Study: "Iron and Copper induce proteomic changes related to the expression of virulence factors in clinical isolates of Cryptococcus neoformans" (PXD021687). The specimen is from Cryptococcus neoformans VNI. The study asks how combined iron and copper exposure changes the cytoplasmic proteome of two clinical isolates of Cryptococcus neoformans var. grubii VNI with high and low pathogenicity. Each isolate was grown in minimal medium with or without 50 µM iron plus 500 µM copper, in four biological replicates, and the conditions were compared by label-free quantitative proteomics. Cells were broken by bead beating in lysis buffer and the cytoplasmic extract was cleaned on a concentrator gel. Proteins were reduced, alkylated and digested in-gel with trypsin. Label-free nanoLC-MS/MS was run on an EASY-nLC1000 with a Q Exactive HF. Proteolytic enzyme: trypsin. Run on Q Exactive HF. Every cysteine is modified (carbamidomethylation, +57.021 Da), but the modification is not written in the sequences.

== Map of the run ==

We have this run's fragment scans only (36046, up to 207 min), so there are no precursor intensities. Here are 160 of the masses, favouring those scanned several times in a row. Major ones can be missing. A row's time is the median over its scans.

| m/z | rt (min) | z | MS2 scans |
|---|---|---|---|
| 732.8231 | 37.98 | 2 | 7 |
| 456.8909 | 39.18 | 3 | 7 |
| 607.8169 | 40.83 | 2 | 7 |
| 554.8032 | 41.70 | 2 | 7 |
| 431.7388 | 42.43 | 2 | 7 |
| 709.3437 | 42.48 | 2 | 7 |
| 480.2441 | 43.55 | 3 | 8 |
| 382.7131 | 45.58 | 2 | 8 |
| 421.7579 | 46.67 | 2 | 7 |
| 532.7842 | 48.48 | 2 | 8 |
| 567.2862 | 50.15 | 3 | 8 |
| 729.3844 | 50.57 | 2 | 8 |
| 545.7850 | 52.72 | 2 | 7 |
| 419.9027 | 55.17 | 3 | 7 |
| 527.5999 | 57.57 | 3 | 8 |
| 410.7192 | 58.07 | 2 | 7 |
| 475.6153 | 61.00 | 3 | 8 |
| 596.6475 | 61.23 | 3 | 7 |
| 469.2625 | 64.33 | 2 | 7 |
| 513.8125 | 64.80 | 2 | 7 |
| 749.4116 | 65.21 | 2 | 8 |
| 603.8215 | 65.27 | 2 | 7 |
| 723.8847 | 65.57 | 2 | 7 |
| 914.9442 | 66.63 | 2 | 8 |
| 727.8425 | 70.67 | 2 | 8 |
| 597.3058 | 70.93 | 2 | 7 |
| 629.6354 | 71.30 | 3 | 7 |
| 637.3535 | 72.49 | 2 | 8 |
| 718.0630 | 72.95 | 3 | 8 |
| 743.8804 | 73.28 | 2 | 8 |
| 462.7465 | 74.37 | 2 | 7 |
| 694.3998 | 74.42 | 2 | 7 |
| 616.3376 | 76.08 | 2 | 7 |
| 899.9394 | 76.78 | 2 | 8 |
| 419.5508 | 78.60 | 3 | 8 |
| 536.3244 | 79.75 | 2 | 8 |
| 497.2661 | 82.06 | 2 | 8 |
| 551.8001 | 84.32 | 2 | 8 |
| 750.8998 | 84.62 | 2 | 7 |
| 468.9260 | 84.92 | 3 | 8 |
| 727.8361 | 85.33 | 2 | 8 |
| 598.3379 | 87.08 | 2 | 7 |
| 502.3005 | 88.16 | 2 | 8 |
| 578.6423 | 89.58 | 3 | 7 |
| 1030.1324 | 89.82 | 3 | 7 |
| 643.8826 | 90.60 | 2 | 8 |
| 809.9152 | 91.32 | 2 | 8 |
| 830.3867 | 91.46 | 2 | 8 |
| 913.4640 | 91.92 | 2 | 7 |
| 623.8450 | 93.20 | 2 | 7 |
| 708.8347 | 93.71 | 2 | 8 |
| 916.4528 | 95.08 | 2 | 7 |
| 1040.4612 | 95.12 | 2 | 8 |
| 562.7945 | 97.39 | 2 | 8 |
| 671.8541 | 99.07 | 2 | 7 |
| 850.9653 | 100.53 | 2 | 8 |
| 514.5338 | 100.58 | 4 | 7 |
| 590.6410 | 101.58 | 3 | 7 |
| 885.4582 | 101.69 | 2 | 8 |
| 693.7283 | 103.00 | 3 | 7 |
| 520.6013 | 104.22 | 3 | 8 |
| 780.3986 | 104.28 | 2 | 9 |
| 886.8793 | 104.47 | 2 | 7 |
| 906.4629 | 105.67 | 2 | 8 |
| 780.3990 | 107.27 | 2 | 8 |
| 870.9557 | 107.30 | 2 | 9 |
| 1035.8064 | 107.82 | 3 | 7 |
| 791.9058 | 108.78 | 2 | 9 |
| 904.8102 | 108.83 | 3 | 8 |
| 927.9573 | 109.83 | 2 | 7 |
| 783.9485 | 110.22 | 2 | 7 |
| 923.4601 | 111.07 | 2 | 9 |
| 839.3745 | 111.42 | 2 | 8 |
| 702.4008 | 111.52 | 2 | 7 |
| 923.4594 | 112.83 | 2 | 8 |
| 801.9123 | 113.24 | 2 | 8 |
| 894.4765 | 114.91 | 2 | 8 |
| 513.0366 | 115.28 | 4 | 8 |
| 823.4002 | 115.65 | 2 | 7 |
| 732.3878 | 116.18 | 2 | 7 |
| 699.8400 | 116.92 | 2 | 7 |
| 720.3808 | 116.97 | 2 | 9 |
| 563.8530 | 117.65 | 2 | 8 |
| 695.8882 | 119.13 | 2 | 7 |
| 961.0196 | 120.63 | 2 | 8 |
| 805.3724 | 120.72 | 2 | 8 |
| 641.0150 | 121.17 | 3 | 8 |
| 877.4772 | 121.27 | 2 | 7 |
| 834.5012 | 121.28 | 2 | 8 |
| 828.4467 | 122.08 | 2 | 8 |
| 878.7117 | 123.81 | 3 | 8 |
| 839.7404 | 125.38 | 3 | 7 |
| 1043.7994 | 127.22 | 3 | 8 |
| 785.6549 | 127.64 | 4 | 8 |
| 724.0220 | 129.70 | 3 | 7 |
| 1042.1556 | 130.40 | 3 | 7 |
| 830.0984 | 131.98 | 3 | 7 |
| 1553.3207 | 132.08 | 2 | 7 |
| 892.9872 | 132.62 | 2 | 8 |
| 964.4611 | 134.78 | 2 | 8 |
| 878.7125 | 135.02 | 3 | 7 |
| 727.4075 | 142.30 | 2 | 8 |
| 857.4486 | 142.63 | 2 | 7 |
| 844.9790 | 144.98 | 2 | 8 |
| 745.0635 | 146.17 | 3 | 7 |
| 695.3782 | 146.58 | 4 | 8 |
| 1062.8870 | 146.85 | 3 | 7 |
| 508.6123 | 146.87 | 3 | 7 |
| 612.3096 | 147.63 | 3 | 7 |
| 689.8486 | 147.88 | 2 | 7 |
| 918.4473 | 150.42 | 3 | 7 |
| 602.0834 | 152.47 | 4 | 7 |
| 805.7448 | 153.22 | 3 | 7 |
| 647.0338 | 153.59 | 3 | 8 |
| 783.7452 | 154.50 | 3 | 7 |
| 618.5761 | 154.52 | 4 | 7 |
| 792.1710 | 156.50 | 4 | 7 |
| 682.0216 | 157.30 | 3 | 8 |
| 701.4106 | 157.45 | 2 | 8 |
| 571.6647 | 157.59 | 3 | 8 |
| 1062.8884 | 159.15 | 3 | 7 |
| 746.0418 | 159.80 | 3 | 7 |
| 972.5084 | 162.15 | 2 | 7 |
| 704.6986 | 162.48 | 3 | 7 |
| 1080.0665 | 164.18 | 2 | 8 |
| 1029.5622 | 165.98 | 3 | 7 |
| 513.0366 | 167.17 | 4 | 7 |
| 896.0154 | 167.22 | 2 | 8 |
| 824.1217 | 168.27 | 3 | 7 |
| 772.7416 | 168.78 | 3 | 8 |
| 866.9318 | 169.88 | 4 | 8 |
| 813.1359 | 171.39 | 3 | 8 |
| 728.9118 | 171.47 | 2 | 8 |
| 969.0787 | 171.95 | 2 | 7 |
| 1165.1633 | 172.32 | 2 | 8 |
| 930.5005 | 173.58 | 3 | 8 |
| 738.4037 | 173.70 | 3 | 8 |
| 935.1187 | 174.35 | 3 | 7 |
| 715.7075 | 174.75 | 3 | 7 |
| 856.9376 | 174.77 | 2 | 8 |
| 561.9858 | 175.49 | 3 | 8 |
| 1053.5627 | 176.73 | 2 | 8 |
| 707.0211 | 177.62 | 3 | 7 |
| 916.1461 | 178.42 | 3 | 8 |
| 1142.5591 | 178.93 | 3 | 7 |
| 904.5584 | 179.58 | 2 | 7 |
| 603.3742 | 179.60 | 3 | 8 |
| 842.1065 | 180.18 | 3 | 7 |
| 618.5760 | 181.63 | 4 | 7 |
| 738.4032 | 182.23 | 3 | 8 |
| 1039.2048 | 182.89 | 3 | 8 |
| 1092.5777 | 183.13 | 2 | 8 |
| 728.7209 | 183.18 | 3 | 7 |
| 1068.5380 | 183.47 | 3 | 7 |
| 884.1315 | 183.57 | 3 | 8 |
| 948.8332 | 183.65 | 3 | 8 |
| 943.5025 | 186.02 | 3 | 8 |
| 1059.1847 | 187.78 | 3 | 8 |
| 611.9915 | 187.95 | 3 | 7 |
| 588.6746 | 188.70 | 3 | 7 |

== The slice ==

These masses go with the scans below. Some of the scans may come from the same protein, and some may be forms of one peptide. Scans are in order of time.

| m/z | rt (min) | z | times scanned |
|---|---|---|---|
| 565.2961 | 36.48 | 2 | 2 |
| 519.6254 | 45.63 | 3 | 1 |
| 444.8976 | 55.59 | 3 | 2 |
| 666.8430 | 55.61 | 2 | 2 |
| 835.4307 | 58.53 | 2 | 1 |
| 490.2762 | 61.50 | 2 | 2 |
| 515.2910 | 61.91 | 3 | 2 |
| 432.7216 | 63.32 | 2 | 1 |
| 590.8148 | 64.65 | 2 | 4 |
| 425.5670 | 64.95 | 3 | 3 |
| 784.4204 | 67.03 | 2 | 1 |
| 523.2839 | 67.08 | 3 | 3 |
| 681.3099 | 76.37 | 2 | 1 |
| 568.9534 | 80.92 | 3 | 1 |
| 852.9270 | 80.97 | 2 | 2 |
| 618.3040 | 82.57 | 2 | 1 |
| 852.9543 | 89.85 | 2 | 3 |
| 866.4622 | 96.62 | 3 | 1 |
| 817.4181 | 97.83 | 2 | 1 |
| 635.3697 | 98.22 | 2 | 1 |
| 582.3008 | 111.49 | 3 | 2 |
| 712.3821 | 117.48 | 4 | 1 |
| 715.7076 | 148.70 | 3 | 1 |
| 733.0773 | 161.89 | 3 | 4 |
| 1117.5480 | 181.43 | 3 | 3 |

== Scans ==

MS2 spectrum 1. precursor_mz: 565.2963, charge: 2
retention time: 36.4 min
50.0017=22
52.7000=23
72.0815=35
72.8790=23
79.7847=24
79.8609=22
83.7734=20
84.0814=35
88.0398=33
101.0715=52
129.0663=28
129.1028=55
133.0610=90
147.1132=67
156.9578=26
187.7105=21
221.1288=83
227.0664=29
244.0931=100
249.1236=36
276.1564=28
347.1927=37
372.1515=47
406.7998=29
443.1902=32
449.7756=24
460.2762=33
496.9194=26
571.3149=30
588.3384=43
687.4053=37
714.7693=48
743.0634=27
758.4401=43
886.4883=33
Sequence: DQQAVQLAEK
Probability correct: 99%
Source protein: ATP synthase subunit d, mitochondrial (CNAG_07487, J9VLM0)
Assigned peaks: b2 (244.0931), y1 (147.1132), y1-H2O (129.1028), imm. Q (101.0715), b3 (372.1515), y5 (588.3384), y7 (758.4401), y3 (347.1927), y6 (687.4053), imm. K-NH3 (84.0814), imm. V (72.0815), y4 (460.2762), a1 (88.0398), y8 (886.4883), b4 (443.1902), y5-NH3 (571.3149), b2-NH3 (227.0664), y2 (276.1564)

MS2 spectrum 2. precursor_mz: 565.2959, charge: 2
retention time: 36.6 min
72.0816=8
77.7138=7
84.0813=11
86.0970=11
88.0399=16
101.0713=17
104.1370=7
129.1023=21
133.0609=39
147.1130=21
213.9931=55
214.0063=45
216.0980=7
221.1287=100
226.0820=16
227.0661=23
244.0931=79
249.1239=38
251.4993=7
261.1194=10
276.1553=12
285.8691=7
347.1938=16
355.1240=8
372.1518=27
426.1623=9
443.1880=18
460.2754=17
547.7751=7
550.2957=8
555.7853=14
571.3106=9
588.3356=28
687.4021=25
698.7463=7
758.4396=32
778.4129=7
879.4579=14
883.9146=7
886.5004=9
Same precursor as scan 1 and at about the same time. Shared peaks include scan 1's y1, y2, y3, y4, y5, y6, y7 and y8.
Sequence: DQQAVQLAEK
Probability correct: 99%
Source protein: ATP synthase subunit d, mitochondrial (CNAG_07487, J9VLM0)
Assigned peaks: b2 (244.0931), y7 (758.4396), y5 (588.3356), b3 (372.1518), y6 (687.4021), b2-NH3 (227.0661), y1 (147.1130), y1-H2O (129.1023), b4 (443.1880), y4 (460.2754), imm. Q (101.0713), y3 (347.1938), b2-H2O (226.0820), a1 (88.0399), y2 (276.1553), imm. K-NH3 (84.0813), imm. L/I (86.0970), y8 (886.5004), y5-NH3 (571.3106), b4-NH3 (426.1623), imm. V (72.0816), b3-NH3 (355.1240), a2 (216.0980)

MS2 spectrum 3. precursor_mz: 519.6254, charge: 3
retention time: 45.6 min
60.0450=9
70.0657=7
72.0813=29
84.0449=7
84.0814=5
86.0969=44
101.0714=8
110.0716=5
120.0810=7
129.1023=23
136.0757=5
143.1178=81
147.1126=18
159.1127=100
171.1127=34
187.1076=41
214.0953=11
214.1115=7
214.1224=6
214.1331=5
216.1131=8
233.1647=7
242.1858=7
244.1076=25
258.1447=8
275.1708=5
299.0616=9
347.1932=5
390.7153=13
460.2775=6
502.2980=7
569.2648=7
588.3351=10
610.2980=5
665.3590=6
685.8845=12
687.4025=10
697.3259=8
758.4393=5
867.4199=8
Against scan 1, this peptide measures about 427.28 Da heavier. Recurring here: that scan's y1, y3, y4, y5, y6 and y7.
Sequence: SVLKDQQAVQLAEK
Probability correct: 99%
Source protein: ATP synthase subunit d, mitochondrial (CNAG_07487, J9VLM0)
Assigned peaks: a2 (159.1127), int AV-CO (143.1178), imm. L/I (86.0969), b2 (187.1076), int AV (171.1127), imm. V (72.0813), y1-H2O (129.1023), y1 (147.1126), y12 2+ (685.8845), y5 (588.3351), y6 (687.4025), a1 (60.0450), imm. Q (101.0714), y2-H2O (258.1447), int LK (242.1858), imm. E-H2O (84.0449), y4 (460.2775), y3 (347.1932), y7 (758.4393), imm. K-NH3 (84.0814)

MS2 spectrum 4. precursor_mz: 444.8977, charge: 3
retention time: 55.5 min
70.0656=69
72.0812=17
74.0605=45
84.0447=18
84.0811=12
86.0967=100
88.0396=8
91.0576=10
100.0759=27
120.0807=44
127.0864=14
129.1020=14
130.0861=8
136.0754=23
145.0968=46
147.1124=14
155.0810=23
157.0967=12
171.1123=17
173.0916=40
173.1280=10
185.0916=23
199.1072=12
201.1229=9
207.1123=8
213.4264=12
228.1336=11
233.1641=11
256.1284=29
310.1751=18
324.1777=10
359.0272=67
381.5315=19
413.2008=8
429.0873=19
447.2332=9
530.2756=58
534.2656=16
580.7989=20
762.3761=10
Sequence: ATTPSIDLSHYK
Probability correct: 99%
Source protein: ATP synthase subunit d, mitochondrial (CNAG_07487, J9VLM0)
Assigned peaks: imm. L/I (86.0967), imm. P (70.0656), y9 2+ (530.2756), a2 (145.0968), y1 2+ (74.0605), b2 (173.0916), b3-H2O (256.1284), int PS (185.0916), b2-H2O (155.0810), imm. Y (136.0754), y10 2+ (580.7989), y2 (310.1751), int TP-CO (171.1123), y4 (534.2656), y1-H2O (129.1020), y1 (147.1124), int TP (199.1072), imm. K-NH3 (84.0811), int PS-CO (157.0967), y6 (762.3761), int SI-CO (173.1280), y5 2+ (324.1777), y3 (447.2332), int SI (201.1229), imm. D (88.0396), int PSID (413.2008), y1-NH3 (130.0861)

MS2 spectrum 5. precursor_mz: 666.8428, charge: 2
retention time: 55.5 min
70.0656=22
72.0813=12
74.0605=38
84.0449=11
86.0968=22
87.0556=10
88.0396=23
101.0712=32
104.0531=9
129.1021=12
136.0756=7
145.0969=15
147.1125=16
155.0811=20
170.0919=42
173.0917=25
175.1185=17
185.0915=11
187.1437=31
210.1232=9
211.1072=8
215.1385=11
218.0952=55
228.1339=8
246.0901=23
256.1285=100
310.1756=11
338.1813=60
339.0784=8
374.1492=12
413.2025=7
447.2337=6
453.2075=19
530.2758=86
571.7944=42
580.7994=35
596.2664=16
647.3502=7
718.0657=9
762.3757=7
Same neutral mass as scan 4, in a different charge state and at about the same time. Recurring here: scan 4's b2, y1, y2, y3, y6, y9 2+ and y10 2+.
Sequence: ATTPSIDLSHYK
Probability correct: 99%
Source protein: ATP synthase subunit d, mitochondrial (CNAG_07487, J9VLM0)
Assigned peaks: b3-H2O (256.1285), y9 2+ (530.2758), int LSH (338.1813), y10-H2O 2+ (571.7944), imm. T (74.0605), y10 2+ (580.7994), b2 (173.0917), imm. D (88.0396), imm. P (70.0656), imm. L/I (86.0968), b2-H2O (155.0811), int DLSH (453.2075), y1 (147.1125), a2 (145.0969), y1-H2O (129.1021), int PS (185.0915), y2 (310.1756), y5 (647.3502), y6 (762.3757), imm. Y (136.0756), int PSID (413.2025), y3 (447.2337)

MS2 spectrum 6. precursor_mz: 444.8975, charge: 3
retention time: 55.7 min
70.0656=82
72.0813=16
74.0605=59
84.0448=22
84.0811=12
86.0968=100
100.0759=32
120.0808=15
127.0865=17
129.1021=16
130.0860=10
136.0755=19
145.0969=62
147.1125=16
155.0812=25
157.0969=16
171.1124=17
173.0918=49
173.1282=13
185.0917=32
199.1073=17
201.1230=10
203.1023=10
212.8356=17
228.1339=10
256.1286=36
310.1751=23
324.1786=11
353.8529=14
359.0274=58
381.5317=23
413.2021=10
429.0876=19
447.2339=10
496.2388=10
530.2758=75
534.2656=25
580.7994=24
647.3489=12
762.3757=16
Same neutral mass as scan 5, in a different charge state and at about the same time. The peaks in common include scan 5's b2, y1, y2, y3, y5, y6, y9 2+ and y10 2+.
Sequence: ATTPSIDLSHYK
Probability correct: 99%
Source protein: ATP synthase subunit d, mitochondrial (CNAG_07487, J9VLM0)
Assigned peaks: imm. L/I (86.0968), imm. P (70.0656), y9 2+ (530.2758), a2 (145.0969), y1 2+ (74.0605), b2 (173.0918), b3-H2O (256.1286), int PS (185.0917), b2-H2O (155.0812), y4 (534.2656), y10 2+ (580.7994), y2 (310.1751), imm. Y (136.0755), int TP (199.1073), int TP-CO (171.1124), int PS-CO (157.0969), y1-H2O (129.1021), y6 (762.3757), y1 (147.1125), y9 3+ (353.8529), int SI-CO (173.1282), imm. K-NH3 (84.0811), y5 (647.3489), y5 2+ (324.1786), y3 (447.2339), int PSID (413.2021), int SI (201.1230), int TT (203.1023), y1-NH3 (130.0860)

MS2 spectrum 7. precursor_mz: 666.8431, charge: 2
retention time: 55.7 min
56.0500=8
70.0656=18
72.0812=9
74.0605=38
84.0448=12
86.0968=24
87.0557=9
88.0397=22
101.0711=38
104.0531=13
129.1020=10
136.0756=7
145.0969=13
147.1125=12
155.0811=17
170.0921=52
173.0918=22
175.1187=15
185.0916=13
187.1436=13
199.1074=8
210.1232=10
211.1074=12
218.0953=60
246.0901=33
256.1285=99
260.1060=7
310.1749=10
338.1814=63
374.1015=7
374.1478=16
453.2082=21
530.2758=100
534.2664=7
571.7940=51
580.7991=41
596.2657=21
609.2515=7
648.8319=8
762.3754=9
The same neutral mass as scan 4, in a different charge state and at about the same time. The peaks in common include that scan's b2, y1, y2, y4, y6, y9 2+ and y10 2+.
Sequence: ATTPSIDLSHYK
Probability correct: 99%
Source protein: ATP synthase subunit d, mitochondrial (CNAG_07487, J9VLM0)
Assigned peaks: y9 2+ (530.2758), b3-H2O (256.1285), int LSH (338.1814), y10-H2O 2+ (571.7940), y10 2+ (580.7991), imm. T (74.0605), imm. L/I (86.0968), imm. D (88.0397), b2 (173.0918), int DLSH (453.2082), imm. P (70.0656), b2-H2O (155.0811), int PS (185.0916), a2 (145.0969), y1 (147.1125), y2 (310.1749), y1-H2O (129.1020), y6 (762.3754), int TP (199.1074), imm. Y (136.0756), y4 (534.2664)

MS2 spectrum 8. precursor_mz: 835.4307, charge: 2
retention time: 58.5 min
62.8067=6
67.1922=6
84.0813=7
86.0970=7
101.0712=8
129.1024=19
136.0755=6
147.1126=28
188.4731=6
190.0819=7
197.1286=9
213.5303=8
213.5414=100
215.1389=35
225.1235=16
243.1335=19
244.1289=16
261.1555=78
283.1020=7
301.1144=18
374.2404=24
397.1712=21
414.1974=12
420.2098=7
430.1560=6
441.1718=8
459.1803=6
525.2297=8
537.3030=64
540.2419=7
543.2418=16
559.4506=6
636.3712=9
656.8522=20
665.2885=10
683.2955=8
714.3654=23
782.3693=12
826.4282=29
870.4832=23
Sequence: KRGSDDSLPPSPNTAK
Probability correct: 50%
Source protein: Uncharacterized protein (CNAG_02321, J9VM10), if the peptide is right
Assigned peaks: p-H2O 2+ (826.4282), y1 (147.1126), y7 (714.3654), y1-H2O (129.1024), imm. L/I (86.0970), imm. K-NH3 (84.0813)

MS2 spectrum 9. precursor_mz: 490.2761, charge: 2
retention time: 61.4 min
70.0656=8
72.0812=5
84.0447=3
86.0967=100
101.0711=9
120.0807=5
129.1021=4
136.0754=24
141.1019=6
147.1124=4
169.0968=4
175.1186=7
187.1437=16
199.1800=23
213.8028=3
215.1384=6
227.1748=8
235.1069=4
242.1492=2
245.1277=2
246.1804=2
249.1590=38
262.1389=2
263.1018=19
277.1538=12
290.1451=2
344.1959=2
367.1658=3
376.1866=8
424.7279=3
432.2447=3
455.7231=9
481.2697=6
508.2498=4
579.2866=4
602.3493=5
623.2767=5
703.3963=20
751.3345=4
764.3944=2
Sequence: IYTGLGLDK
Probability correct: 99%
Source protein: ATP synthase subunit d, mitochondrial (CNAG_07487, J9VLM0)
Assigned peaks: imm. L/I (86.0967), a2 (249.1590), imm. Y (136.0754), y7 (703.3963), b2 (277.1538), p-H2O 2+ (481.2697), y6 (602.3493), y1 (147.1124), y1-H2O (129.1021), y8-H2O 2+ (424.7279), y4 (432.2447), y2 (262.1389)

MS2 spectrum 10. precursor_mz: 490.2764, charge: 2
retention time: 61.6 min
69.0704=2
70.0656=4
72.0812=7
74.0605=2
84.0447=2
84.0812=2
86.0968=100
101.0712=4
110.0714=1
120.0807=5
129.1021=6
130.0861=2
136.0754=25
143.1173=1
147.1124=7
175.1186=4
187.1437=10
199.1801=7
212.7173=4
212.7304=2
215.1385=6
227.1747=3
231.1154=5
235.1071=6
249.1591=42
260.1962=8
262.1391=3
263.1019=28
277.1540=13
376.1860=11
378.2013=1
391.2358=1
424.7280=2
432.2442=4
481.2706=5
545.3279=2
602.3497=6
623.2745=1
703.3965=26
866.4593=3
The same precursor as scan 9 and at about the same time. The peaks in common include that scan's b2, y1, y2, y4, y6 and y7.
Sequence: IYTGLGLDK
Probability correct: 99%
Source protein: ATP synthase subunit d, mitochondrial (CNAG_07487, J9VLM0)
Assigned peaks: imm. L/I (86.0968), a2 (249.1591), y7 (703.3965), imm. Y (136.0754), b2 (277.1540), y1 (147.1124), y6 (602.3497), y1-H2O (129.1021), p-H2O 2+ (481.2706), y4 (432.2442), y8 (866.4593), y2 (262.1391), y8-H2O 2+ (424.7280), imm. T (74.0605), imm. K-NH3 (84.0812), y1-NH3 (130.0861), y5 (545.3279), b3 (378.2013)

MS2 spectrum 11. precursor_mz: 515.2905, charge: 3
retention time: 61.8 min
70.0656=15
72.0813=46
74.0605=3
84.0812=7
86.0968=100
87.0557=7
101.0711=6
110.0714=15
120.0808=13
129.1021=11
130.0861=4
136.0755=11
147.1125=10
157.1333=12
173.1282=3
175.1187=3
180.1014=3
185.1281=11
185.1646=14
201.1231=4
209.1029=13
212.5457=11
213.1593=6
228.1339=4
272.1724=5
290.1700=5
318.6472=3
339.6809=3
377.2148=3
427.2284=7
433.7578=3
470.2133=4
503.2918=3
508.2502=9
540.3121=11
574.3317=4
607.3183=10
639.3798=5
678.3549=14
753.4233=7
Sequence: none found

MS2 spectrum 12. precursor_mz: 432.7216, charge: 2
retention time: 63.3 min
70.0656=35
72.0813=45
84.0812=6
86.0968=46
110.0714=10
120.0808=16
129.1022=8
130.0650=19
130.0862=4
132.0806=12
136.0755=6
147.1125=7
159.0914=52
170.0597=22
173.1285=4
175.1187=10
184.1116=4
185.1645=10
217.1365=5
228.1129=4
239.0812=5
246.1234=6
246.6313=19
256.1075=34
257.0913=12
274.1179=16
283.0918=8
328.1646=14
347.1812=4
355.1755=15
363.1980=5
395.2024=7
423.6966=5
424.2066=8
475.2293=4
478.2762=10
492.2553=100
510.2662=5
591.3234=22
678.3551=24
Sequence: WSVPGYR
Probability correct: 99%
Source protein: ATP synthase subunit d, mitochondrial (CNAG_07487, J9VLM0)
Assigned peaks: y4 (492.2553), imm. W (159.0914), imm. V (72.0813), imm. P (70.0656), b2-H2O (256.1075), y6 (678.3551), y5 (591.3234), y4 2+ (246.6313), b2 (274.1179), b3-H2O (355.1755), y1 (175.1187), p-NH3 2+ (424.2066), y3 (395.2024), imm. Y (136.0755), a2 (246.1234), y4-NH3 (475.2293)

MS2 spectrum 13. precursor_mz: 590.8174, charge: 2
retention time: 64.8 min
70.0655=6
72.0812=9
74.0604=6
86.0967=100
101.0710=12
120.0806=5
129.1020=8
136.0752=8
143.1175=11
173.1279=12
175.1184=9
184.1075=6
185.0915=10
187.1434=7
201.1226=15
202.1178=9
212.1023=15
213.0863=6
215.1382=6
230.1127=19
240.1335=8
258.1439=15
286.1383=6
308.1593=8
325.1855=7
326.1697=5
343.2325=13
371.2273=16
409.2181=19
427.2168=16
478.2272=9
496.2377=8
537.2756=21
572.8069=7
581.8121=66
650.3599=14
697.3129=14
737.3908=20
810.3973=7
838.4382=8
Sequence: QTLTSLQSFR
Probability correct: 98%
Source protein: ATP synthase subunit d, mitochondrial (CNAG_07487, J9VLM0)
Assigned peaks: imm. L/I (86.0967), p-H2O 2+ (581.8121), y4 (537.2756), y6 (737.3908), b2 (230.1127), y3 (409.2181), b4-NH3 (427.2168), b2-H2O (212.1023), y5 (650.3599), a1 (101.0710), a2 (202.1178), y1 (175.1184), y7 (838.4382), b3-H2O (325.1855), int TL-CO (187.1434), int TL (215.1382), b2-NH3 (213.0863), imm. T (74.0604), imm. F (120.0806), b3-NH3 (326.1697)
Likely interfering peptide: ISGLIYEETR [z=2] - b2 (201.1226), b3 (258.1439), b4 (371.2273), y5 (697.3129), y6 (810.3973)

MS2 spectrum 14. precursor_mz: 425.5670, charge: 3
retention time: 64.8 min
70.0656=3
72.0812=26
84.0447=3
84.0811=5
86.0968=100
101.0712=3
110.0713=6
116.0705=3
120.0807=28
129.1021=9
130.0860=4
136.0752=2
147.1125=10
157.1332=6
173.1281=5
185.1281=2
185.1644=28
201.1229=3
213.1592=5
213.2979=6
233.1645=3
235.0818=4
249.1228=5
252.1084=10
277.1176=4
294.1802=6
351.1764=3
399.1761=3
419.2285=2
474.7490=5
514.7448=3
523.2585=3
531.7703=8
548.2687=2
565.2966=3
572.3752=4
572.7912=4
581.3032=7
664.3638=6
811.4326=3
Sequence: no peptide assigned

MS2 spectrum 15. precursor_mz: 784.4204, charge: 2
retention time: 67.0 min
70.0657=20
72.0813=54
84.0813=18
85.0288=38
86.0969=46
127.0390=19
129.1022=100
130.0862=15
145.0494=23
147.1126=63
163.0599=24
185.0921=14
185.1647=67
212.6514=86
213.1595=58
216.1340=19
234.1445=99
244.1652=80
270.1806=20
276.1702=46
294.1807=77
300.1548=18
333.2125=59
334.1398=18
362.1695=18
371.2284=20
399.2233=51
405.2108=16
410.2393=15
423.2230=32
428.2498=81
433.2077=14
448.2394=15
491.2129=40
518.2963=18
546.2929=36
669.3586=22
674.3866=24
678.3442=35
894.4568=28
Sequence: VLGEFKPVSYDVSK
Probability correct: 99%
Source protein: ATP synthase subunit d, mitochondrial (CNAG_07487, J9VLM0)
Assigned peaks: y1-H2O (129.1022), y2 (234.1445), a2 (185.1647), y1 (147.1126), y3 (333.2125), b2 (213.1595), imm. V (72.0813), b4 (399.2233), int FK (276.1702), imm. L/I (86.0969), b5 (546.2929), y12 2+ (678.3442), y8 (894.4568), b6 (674.3866), a4 (371.2284), imm. P (70.0657), b3 (270.1806), y2-H2O (216.1340), imm. K-NH3 (84.0813), a5 (518.2963), int LGE (300.1548), int GEF (334.1398), int EFK (405.2108), y1-NH3 (130.0862), y4 (448.2394)

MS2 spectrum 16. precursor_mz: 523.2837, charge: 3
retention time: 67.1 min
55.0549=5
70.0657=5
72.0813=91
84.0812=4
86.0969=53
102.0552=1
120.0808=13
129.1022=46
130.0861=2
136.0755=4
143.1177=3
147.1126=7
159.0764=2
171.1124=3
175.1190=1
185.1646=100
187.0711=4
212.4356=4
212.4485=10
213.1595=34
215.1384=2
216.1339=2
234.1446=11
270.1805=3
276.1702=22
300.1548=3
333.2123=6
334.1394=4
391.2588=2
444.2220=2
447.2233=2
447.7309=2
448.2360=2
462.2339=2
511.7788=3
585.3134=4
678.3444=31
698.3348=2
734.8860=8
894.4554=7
The same neutral mass as scan 15, at another charge and at about the same time. The peaks in common include scan 15's b2, b3, y1, y2, y3, y4, y8 and y12 2+.
Sequence: VLGEFKPVSYDVSK
Probability correct: 99%
Source protein: ATP synthase subunit d, mitochondrial (CNAG_07487, J9VLM0)
Assigned peaks: a2 (185.1646), imm. V (72.0813), imm. L/I (86.0969), y1-H2O (129.1022), b2 (213.1595), y12 2+ (678.3444), int FK (276.1702), imm. F (120.0808), y2 (234.1446), y13 2+ (734.8860), y1 (147.1126), y8 (894.4554), y3 (333.2123), imm. P (70.0657), imm. K-NH3 (84.0812), int GE (187.0711), int GEF (334.1394), imm. Y (136.0755), y10 2+ (585.3134), int LGE (300.1548), int LG-CO (143.1177), y9 2+ (511.7788), b3 (270.1805), int LG (171.1124), y4 (448.2360), y6 (698.3348), y2-H2O (216.1339), y8 2+ (447.7309), int GE-CO (159.0764), y1-NH3 (130.0861), int GEFK (462.2339), int LGEF (447.2233), imm. E (102.0552)

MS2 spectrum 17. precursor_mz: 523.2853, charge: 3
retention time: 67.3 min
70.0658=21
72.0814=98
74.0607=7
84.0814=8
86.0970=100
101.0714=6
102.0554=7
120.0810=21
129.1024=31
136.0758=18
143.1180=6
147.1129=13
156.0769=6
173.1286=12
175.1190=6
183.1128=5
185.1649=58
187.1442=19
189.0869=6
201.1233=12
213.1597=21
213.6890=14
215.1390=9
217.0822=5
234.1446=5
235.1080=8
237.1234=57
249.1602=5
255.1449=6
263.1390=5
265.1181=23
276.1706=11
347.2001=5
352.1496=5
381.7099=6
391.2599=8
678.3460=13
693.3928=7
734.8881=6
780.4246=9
Same precursor as scan 16 and at about the same time. Recurring here: scan 16's b2, y1, y2, y12 2+ and y13 2+.
Sequence: VLGEFKPVSYDVSK
Probability correct: 90%
Source protein: ATP synthase subunit d, mitochondrial (CNAG_07487, J9VLM0)
Assigned peaks: imm. L/I (86.0970), imm. V (72.0814), a2 (185.1649), y1-H2O (129.1024), b2 (213.1597), imm. P (70.0658), imm. F (120.0810), imm. Y (136.0758), y1 (147.1129), y12 2+ (678.3460), int FK (276.1706), imm. K-NH3 (84.0814), imm. E (102.0554), y1 2+ (74.0607), y13 2+ (734.8881), y2 (234.1446)

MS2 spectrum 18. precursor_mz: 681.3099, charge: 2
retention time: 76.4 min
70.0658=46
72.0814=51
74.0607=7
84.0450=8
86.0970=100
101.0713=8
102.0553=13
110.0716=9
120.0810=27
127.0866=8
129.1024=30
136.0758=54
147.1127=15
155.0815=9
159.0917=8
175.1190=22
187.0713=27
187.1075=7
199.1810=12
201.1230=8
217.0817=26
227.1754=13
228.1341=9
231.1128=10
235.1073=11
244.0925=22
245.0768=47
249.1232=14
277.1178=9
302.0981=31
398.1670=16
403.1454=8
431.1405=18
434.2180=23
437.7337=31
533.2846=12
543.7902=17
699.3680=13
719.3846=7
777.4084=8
Sequence: DEGEGPPFVCVR
Probability correct: 99%
Source protein: Long chronological lifespan protein 2 (CNAG_00985, J9VL08)
Assigned peaks: imm. V (72.0814), b2 (245.0768), imm. P (70.0658), y7 2+ (437.7337), b3 (302.0981), imm. F (120.0810), int EG (187.0713), a2 (217.0817), y3 (434.2180), int GEG (244.0925), y1 (175.1190), b4 (431.1405), imm. E (102.0553), y4 (533.2846), int GP (155.0815), a4 (403.1454), y6 (777.4084), int GP-CO (127.0866), imm. E-H2O (84.0450)

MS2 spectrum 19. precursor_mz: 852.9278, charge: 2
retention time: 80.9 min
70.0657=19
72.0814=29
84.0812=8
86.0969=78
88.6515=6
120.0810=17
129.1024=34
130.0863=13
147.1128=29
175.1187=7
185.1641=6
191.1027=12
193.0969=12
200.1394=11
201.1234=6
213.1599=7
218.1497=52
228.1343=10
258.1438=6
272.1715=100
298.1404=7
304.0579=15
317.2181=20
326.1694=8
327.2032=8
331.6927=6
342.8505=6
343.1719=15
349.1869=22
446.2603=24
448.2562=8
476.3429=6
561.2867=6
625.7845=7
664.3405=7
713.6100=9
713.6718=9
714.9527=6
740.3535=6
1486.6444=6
Sequence: DARPFEDLTVDEVAK
Probability correct: 90%
Source protein: ATP synthase subunit d, mitochondrial (CNAG_07487, J9VLM0)
Assigned peaks: imm. L/I (86.0969), y2 (218.1497), y1-H2O (129.1024), y1 (147.1128), imm. V (72.0814), y4 (446.2603), y3 (317.2181), imm. P (70.0657), imm. F (120.0810), b3 (343.1719), y1-NH3 (130.0863), y2-H2O (200.1394), imm. K-NH3 (84.0812), y2-NH3 (201.1234), y5 (561.2867)

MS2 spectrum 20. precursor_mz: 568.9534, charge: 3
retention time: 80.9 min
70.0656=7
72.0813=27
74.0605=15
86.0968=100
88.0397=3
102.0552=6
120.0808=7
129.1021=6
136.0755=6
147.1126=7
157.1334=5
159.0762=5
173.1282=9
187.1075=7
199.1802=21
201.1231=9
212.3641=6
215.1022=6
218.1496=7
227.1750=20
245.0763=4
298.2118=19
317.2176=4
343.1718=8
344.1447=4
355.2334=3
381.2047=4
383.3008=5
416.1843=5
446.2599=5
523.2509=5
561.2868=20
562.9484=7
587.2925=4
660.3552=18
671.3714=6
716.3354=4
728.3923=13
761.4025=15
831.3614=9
The same neutral mass as scan 19, in a different charge state and at about the same time. Recurring here: that scan's b3, y1, y2, y3, y4 and y5.
Sequence: DARPFEDLTVDEVAK
Probability correct: 99%
Source protein: ATP synthase subunit d, mitochondrial (CNAG_07487, J9VLM0)
Assigned peaks: imm. L/I (86.0968), imm. V (72.0813), y5 (561.2868), y6 (660.3552), y1 2+ (74.0605), y7 (761.4025), y2-NH3 (201.1231), b7 (831.3614), b3 (343.1718), y1 (147.1126), imm. P (70.0656), y2 (218.1496), imm. F (120.0808), int VD-CO (187.1075), p-H2O 3+ (562.9484), imm. E (102.0552), y1-H2O (129.1021), int VD (215.1022), a2 (159.0762), b7 2+ (416.1843), y4 (446.2599), b9 2+ (523.2509), int VDE (344.1447), y3 (317.2176), b6 (716.3354), b5 (587.2925), y7 2+ (381.2047), int ED (245.0763), a1 (88.0397)

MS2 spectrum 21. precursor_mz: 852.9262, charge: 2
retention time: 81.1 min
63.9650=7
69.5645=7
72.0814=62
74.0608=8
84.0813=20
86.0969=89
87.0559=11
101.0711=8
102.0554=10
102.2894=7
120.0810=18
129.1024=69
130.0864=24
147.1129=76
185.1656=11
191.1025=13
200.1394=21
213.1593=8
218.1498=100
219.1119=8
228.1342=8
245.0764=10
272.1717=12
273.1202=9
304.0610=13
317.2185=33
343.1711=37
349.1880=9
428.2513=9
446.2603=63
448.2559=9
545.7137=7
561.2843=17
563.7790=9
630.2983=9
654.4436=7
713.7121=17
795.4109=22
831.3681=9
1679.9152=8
The same neutral mass as scan 20, in a different charge state and at about the same time. Recurring here: that scan's b3, b7, y1, y2, y3, y4 and y5.
Sequence: DARPFEDLTVDEVAK
Probability correct: 99%
Source protein: ATP synthase subunit d, mitochondrial (CNAG_07487, J9VLM0)
Assigned peaks: y2 (218.1498), imm. L/I (86.0969), y1 (147.1129), y1-H2O (129.1024), y4 (446.2603), imm. V (72.0814), b3 (343.1711), y3 (317.2185), y1-NH3 (130.0864), y14 2+ (795.4109), y2-H2O (200.1394), imm. K-NH3 (84.0813), imm. F (120.0810), y5 (561.2843), imm. E (102.0554), int ED (245.0764), b11 2+ (630.2983), y4-H2O (428.2513), b7 (831.3681), b10-H2O 2+ (563.7790), imm. T (74.0608)

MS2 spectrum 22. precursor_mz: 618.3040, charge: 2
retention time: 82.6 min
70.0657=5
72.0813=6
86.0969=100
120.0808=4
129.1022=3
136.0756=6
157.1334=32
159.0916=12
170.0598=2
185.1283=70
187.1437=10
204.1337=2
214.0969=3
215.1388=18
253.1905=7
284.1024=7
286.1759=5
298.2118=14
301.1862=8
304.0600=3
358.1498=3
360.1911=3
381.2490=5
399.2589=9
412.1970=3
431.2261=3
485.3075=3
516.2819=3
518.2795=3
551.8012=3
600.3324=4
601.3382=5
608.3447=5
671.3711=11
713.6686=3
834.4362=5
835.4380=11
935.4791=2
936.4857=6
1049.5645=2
Sequence: WNGVVEAFEGK
Probability correct: 90%
Source protein: ATP synthase subunit d, mitochondrial (CNAG_07487, J9VLM0)
Assigned peaks: imm. W (159.0916), b2-NH3 (284.1024), imm. V (72.0813), imm. F (120.0808), y8-NH3 2+ (431.2261), y1-H2O (129.1022), b3 (358.1498), y9 (935.4791), y2 (204.1337)
Likely interfering peptide: LALTYADALGPK [z=2] - b2 (185.1283), b3 (298.2118), y3 (301.1862), b4 (399.2589), y5 (485.3075), y6 (600.3324), y7 (671.3711), y8 (834.4362)

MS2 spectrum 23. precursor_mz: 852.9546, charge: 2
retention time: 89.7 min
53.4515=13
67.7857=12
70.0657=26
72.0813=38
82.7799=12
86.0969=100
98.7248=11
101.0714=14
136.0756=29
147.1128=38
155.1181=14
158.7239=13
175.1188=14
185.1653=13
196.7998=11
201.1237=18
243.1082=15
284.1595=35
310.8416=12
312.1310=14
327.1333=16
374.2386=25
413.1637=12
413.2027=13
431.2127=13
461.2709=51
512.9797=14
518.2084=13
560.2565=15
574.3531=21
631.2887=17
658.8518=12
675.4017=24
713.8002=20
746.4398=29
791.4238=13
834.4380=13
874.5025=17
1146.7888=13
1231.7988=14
Sequence: ISTEEASLQATLSNIK
Probability correct: 99%
Source protein: ATP synthase subunit d, mitochondrial (CNAG_07487, J9VLM0)
Assigned peaks: imm. L/I (86.0969), y4 (461.2709), y1 (147.1128), b3-H2O (284.1595), y7 (746.4398), y3 (374.2386), y6 (675.4017), y5 (574.3531), b2 (201.1237), b6 (631.2887), y8 (874.5025), b5 (560.2565), imm. Q (101.0714), b4-H2O (413.2027), b4 (431.2127)

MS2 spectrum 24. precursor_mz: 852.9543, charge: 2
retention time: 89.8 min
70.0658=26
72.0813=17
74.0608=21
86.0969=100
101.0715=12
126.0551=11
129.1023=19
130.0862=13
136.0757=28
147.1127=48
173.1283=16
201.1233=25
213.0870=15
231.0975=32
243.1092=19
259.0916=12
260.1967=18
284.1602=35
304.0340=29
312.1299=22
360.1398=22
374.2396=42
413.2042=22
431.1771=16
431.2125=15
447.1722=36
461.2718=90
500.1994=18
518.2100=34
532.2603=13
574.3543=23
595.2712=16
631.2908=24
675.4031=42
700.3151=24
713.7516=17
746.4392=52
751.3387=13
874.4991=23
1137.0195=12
Same precursor as scan 23 and at about the same time. The peaks in common include that scan's b6, y1, y3, y4, y5, y6, y7 and y8.
Sequence: ISTEEASLQATLSNIK
Probability correct: 99%
Source protein: ATP synthase subunit d, mitochondrial (CNAG_07487, J9VLM0)
Assigned peaks: imm. L/I (86.0969), y4 (461.2718), y7 (746.4392), y1 (147.1127), y6 (675.4031), y3 (374.2396), int STEE (447.1722), b3-H2O (284.1602), int TE (231.0975), b2 (201.1233), b6 (631.2908), b7-H2O (700.3151), y5 (574.3543), y8 (874.4991), b4-H2O (413.2042), int TEE (360.1398), imm. T (74.0608), y1-H2O (129.1023), y2 (260.1967), int TEEA (431.1771), a2 (173.1283), int TE-H2O (213.0870), b4 (431.2125), y1-NH3 (130.0862), int EE (259.0916), imm. Q (101.0715)

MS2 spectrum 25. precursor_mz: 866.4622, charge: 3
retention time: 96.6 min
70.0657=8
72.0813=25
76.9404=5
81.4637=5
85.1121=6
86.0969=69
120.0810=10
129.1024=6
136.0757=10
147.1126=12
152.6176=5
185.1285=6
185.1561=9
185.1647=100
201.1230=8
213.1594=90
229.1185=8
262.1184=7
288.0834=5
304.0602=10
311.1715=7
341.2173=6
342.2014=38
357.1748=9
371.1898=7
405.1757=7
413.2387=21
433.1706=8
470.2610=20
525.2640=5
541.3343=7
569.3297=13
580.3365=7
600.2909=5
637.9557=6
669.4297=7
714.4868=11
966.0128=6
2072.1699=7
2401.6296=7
Sequence: no reliable match

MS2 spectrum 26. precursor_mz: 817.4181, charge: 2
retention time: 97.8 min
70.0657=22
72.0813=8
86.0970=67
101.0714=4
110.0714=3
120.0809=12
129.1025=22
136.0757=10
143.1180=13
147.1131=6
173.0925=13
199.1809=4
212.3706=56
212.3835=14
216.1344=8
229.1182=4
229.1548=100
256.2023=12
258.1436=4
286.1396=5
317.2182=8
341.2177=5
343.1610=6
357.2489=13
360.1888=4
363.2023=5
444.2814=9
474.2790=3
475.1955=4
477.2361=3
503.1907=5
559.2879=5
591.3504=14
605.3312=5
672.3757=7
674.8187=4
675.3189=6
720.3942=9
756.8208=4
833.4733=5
Sequence: GDIGCAQVLEFSKPI
Probability correct: 99%
Source protein: Long chronological lifespan protein 2 (CNAG_00985, J9VL08)
Assigned peaks: y2 (229.1548), imm. L/I (86.0970), imm. P (70.0657), y5 (591.3504), y3 (357.2489), imm. F (120.0809), y6 (720.3942), y4 (444.2814), int SK (216.1344), imm. V (72.0813), b4 (343.1610), b5 (503.1907), b3 (286.1396), int QVL (341.2177), int FSK (363.2023), y7 (833.4733), imm. Q (101.0714), int DI (229.1182), a5 (475.1955), a3 (258.1436), int LEFS (477.2361)

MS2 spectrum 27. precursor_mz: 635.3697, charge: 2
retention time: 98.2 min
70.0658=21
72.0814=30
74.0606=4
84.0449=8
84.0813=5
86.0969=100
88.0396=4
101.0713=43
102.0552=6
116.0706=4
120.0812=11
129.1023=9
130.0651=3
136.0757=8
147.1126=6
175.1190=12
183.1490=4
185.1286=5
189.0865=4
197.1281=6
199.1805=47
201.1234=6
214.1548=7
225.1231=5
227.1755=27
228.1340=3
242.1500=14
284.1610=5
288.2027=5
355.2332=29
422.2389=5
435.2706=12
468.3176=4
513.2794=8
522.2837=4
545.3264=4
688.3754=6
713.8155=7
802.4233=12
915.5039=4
Sequence: unidentified

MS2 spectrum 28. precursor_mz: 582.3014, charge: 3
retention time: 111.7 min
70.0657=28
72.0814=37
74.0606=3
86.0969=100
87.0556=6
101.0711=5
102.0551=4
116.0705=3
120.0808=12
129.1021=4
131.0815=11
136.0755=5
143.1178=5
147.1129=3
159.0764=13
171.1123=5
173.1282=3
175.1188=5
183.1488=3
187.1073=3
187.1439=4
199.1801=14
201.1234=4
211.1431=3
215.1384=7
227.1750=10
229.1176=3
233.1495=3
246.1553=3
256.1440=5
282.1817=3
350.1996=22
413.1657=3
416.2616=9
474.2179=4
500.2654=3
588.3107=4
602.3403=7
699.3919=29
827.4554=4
Sequence: unidentified

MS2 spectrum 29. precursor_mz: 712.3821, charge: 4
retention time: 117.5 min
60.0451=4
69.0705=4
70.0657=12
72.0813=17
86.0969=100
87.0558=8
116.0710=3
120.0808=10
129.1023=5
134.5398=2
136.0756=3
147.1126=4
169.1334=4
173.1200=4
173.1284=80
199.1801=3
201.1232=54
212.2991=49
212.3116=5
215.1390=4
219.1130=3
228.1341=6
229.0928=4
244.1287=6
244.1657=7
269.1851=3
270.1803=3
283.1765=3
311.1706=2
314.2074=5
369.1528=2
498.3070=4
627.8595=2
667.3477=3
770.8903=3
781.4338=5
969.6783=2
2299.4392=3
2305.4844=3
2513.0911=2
Sequence: LSAQSERYGLRFVETPVEQIADIPK
Probability correct: 55%
Source protein: Vacuolar membrane-associated protein IML1 (CNAG_01579, J9VYQ4), if the peptide is right
Assigned peaks: imm. L/I (86.0969), a2 (173.1284), b2 (201.1232), imm. V (72.0813), imm. P (70.0657), imm. F (120.0808), y2 (244.1657), y1-H2O (129.1023), y1 (147.1126), imm. S (60.0451), imm. Y (136.0756)

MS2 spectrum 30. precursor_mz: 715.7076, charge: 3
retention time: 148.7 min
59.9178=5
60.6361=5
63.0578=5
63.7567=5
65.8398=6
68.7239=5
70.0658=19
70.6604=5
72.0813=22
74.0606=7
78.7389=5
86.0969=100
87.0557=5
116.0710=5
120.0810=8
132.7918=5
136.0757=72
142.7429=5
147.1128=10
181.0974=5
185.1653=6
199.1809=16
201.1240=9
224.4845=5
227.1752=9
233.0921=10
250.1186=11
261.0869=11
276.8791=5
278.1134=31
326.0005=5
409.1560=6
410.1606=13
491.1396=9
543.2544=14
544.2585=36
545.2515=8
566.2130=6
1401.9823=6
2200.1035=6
Sequence: no peptide assigned

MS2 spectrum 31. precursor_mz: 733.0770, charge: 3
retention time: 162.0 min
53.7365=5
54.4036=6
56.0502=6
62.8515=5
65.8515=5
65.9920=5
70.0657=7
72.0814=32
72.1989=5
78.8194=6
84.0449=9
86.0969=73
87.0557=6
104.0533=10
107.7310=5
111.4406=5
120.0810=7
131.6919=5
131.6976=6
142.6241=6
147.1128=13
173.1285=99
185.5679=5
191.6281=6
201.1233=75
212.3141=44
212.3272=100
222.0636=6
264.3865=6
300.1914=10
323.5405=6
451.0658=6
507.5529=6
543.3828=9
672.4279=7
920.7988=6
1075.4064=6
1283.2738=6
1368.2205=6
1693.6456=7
Sequence: no reliable match

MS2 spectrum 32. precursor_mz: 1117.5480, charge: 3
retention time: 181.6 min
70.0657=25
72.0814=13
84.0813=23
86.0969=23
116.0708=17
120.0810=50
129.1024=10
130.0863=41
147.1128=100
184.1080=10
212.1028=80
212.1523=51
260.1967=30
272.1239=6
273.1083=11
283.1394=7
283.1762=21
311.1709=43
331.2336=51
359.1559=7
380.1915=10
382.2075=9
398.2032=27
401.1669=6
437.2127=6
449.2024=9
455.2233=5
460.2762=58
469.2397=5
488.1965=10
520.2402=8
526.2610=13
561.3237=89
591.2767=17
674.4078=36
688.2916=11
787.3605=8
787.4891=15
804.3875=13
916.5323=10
Sequence: none found

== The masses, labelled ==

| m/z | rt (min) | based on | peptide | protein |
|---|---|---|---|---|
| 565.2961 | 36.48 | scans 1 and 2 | DQQAVQLAEK | ATP synthase subunit d, mitochondrial (J9VLM0) |
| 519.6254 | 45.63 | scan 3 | SVLKDQQAVQLAEK | ATP synthase subunit d, mitochondrial (J9VLM0) |
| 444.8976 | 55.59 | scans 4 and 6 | ATTPSIDLSHYK | ATP synthase subunit d, mitochondrial (J9VLM0) |
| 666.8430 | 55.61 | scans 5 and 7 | ATTPSIDLSHYK | ATP synthase subunit d, mitochondrial (J9VLM0) |
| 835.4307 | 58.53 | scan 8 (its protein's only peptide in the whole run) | KRGSDDSLPPSPNTAK (uncertain) | Uncharacterized protein (J9VM10), if the peptide is right (rests on one peptide) |
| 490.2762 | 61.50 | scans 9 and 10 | IYTGLGLDK | ATP synthase subunit d, mitochondrial (J9VLM0) |
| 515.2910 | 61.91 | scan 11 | unknown | - |
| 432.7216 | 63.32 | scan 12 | WSVPGYR | ATP synthase subunit d, mitochondrial (J9VLM0) |
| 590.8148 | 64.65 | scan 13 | QTLTSLQSFR | ATP synthase subunit d, mitochondrial (J9VLM0) |
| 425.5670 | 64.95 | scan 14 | unknown | - |
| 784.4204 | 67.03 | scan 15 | VLGEFKPVSYDVSK | ATP synthase subunit d, mitochondrial (J9VLM0) |
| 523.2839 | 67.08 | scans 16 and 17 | VLGEFKPVSYDVSK | ATP synthase subunit d, mitochondrial (J9VLM0) |
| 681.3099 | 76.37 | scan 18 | DEGEGPPFVCVR | Long chronological lifespan protein 2 (J9VL08) |
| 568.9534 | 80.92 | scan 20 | DARPFEDLTVDEVAK | ATP synthase subunit d, mitochondrial (J9VLM0) |
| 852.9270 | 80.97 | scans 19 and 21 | DARPFEDLTVDEVAK | ATP synthase subunit d, mitochondrial (J9VLM0) |
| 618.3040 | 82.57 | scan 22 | WNGVVEAFEGK | ATP synthase subunit d, mitochondrial (J9VLM0) |
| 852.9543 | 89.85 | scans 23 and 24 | ISTEEASLQATLSNIK | ATP synthase subunit d, mitochondrial (J9VLM0) |
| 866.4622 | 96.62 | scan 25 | unknown | - |
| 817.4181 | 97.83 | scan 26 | GDIGCAQVLEFSKPI | Long chronological lifespan protein 2 (J9VL08) |
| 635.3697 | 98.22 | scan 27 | unknown | - |
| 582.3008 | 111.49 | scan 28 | unknown | - |
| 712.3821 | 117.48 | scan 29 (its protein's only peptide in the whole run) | LSAQSERYGLRFVETPVEQIADIPK (uncertain) | Vacuolar membrane-associated protein IML1 (J9VYQ4), if the peptide is right (rests on one peptide) |
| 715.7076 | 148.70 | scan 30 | unknown | - |
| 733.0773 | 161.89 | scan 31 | unknown | - |
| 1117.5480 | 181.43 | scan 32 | unknown | - |

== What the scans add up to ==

- Scans 1, 2, 3, 4, 5, 6, 7, 9, 10, 12, 13, 15, 16, 17, 19, 20, 21, 22, 23 and 24: 10 peptides of ATP synthase subunit d, mitochondrial (CNAG_07487, J9VLM0). These scans cover residues 15-33, 48-98, 110-140 and 158-164 of its 173 residues.
- Scans 18 and 26: 2 peptides of Long chronological lifespan protein 2 (CNAG_00985, J9VL08). These scans cover residues 195-221 of its 221 residues.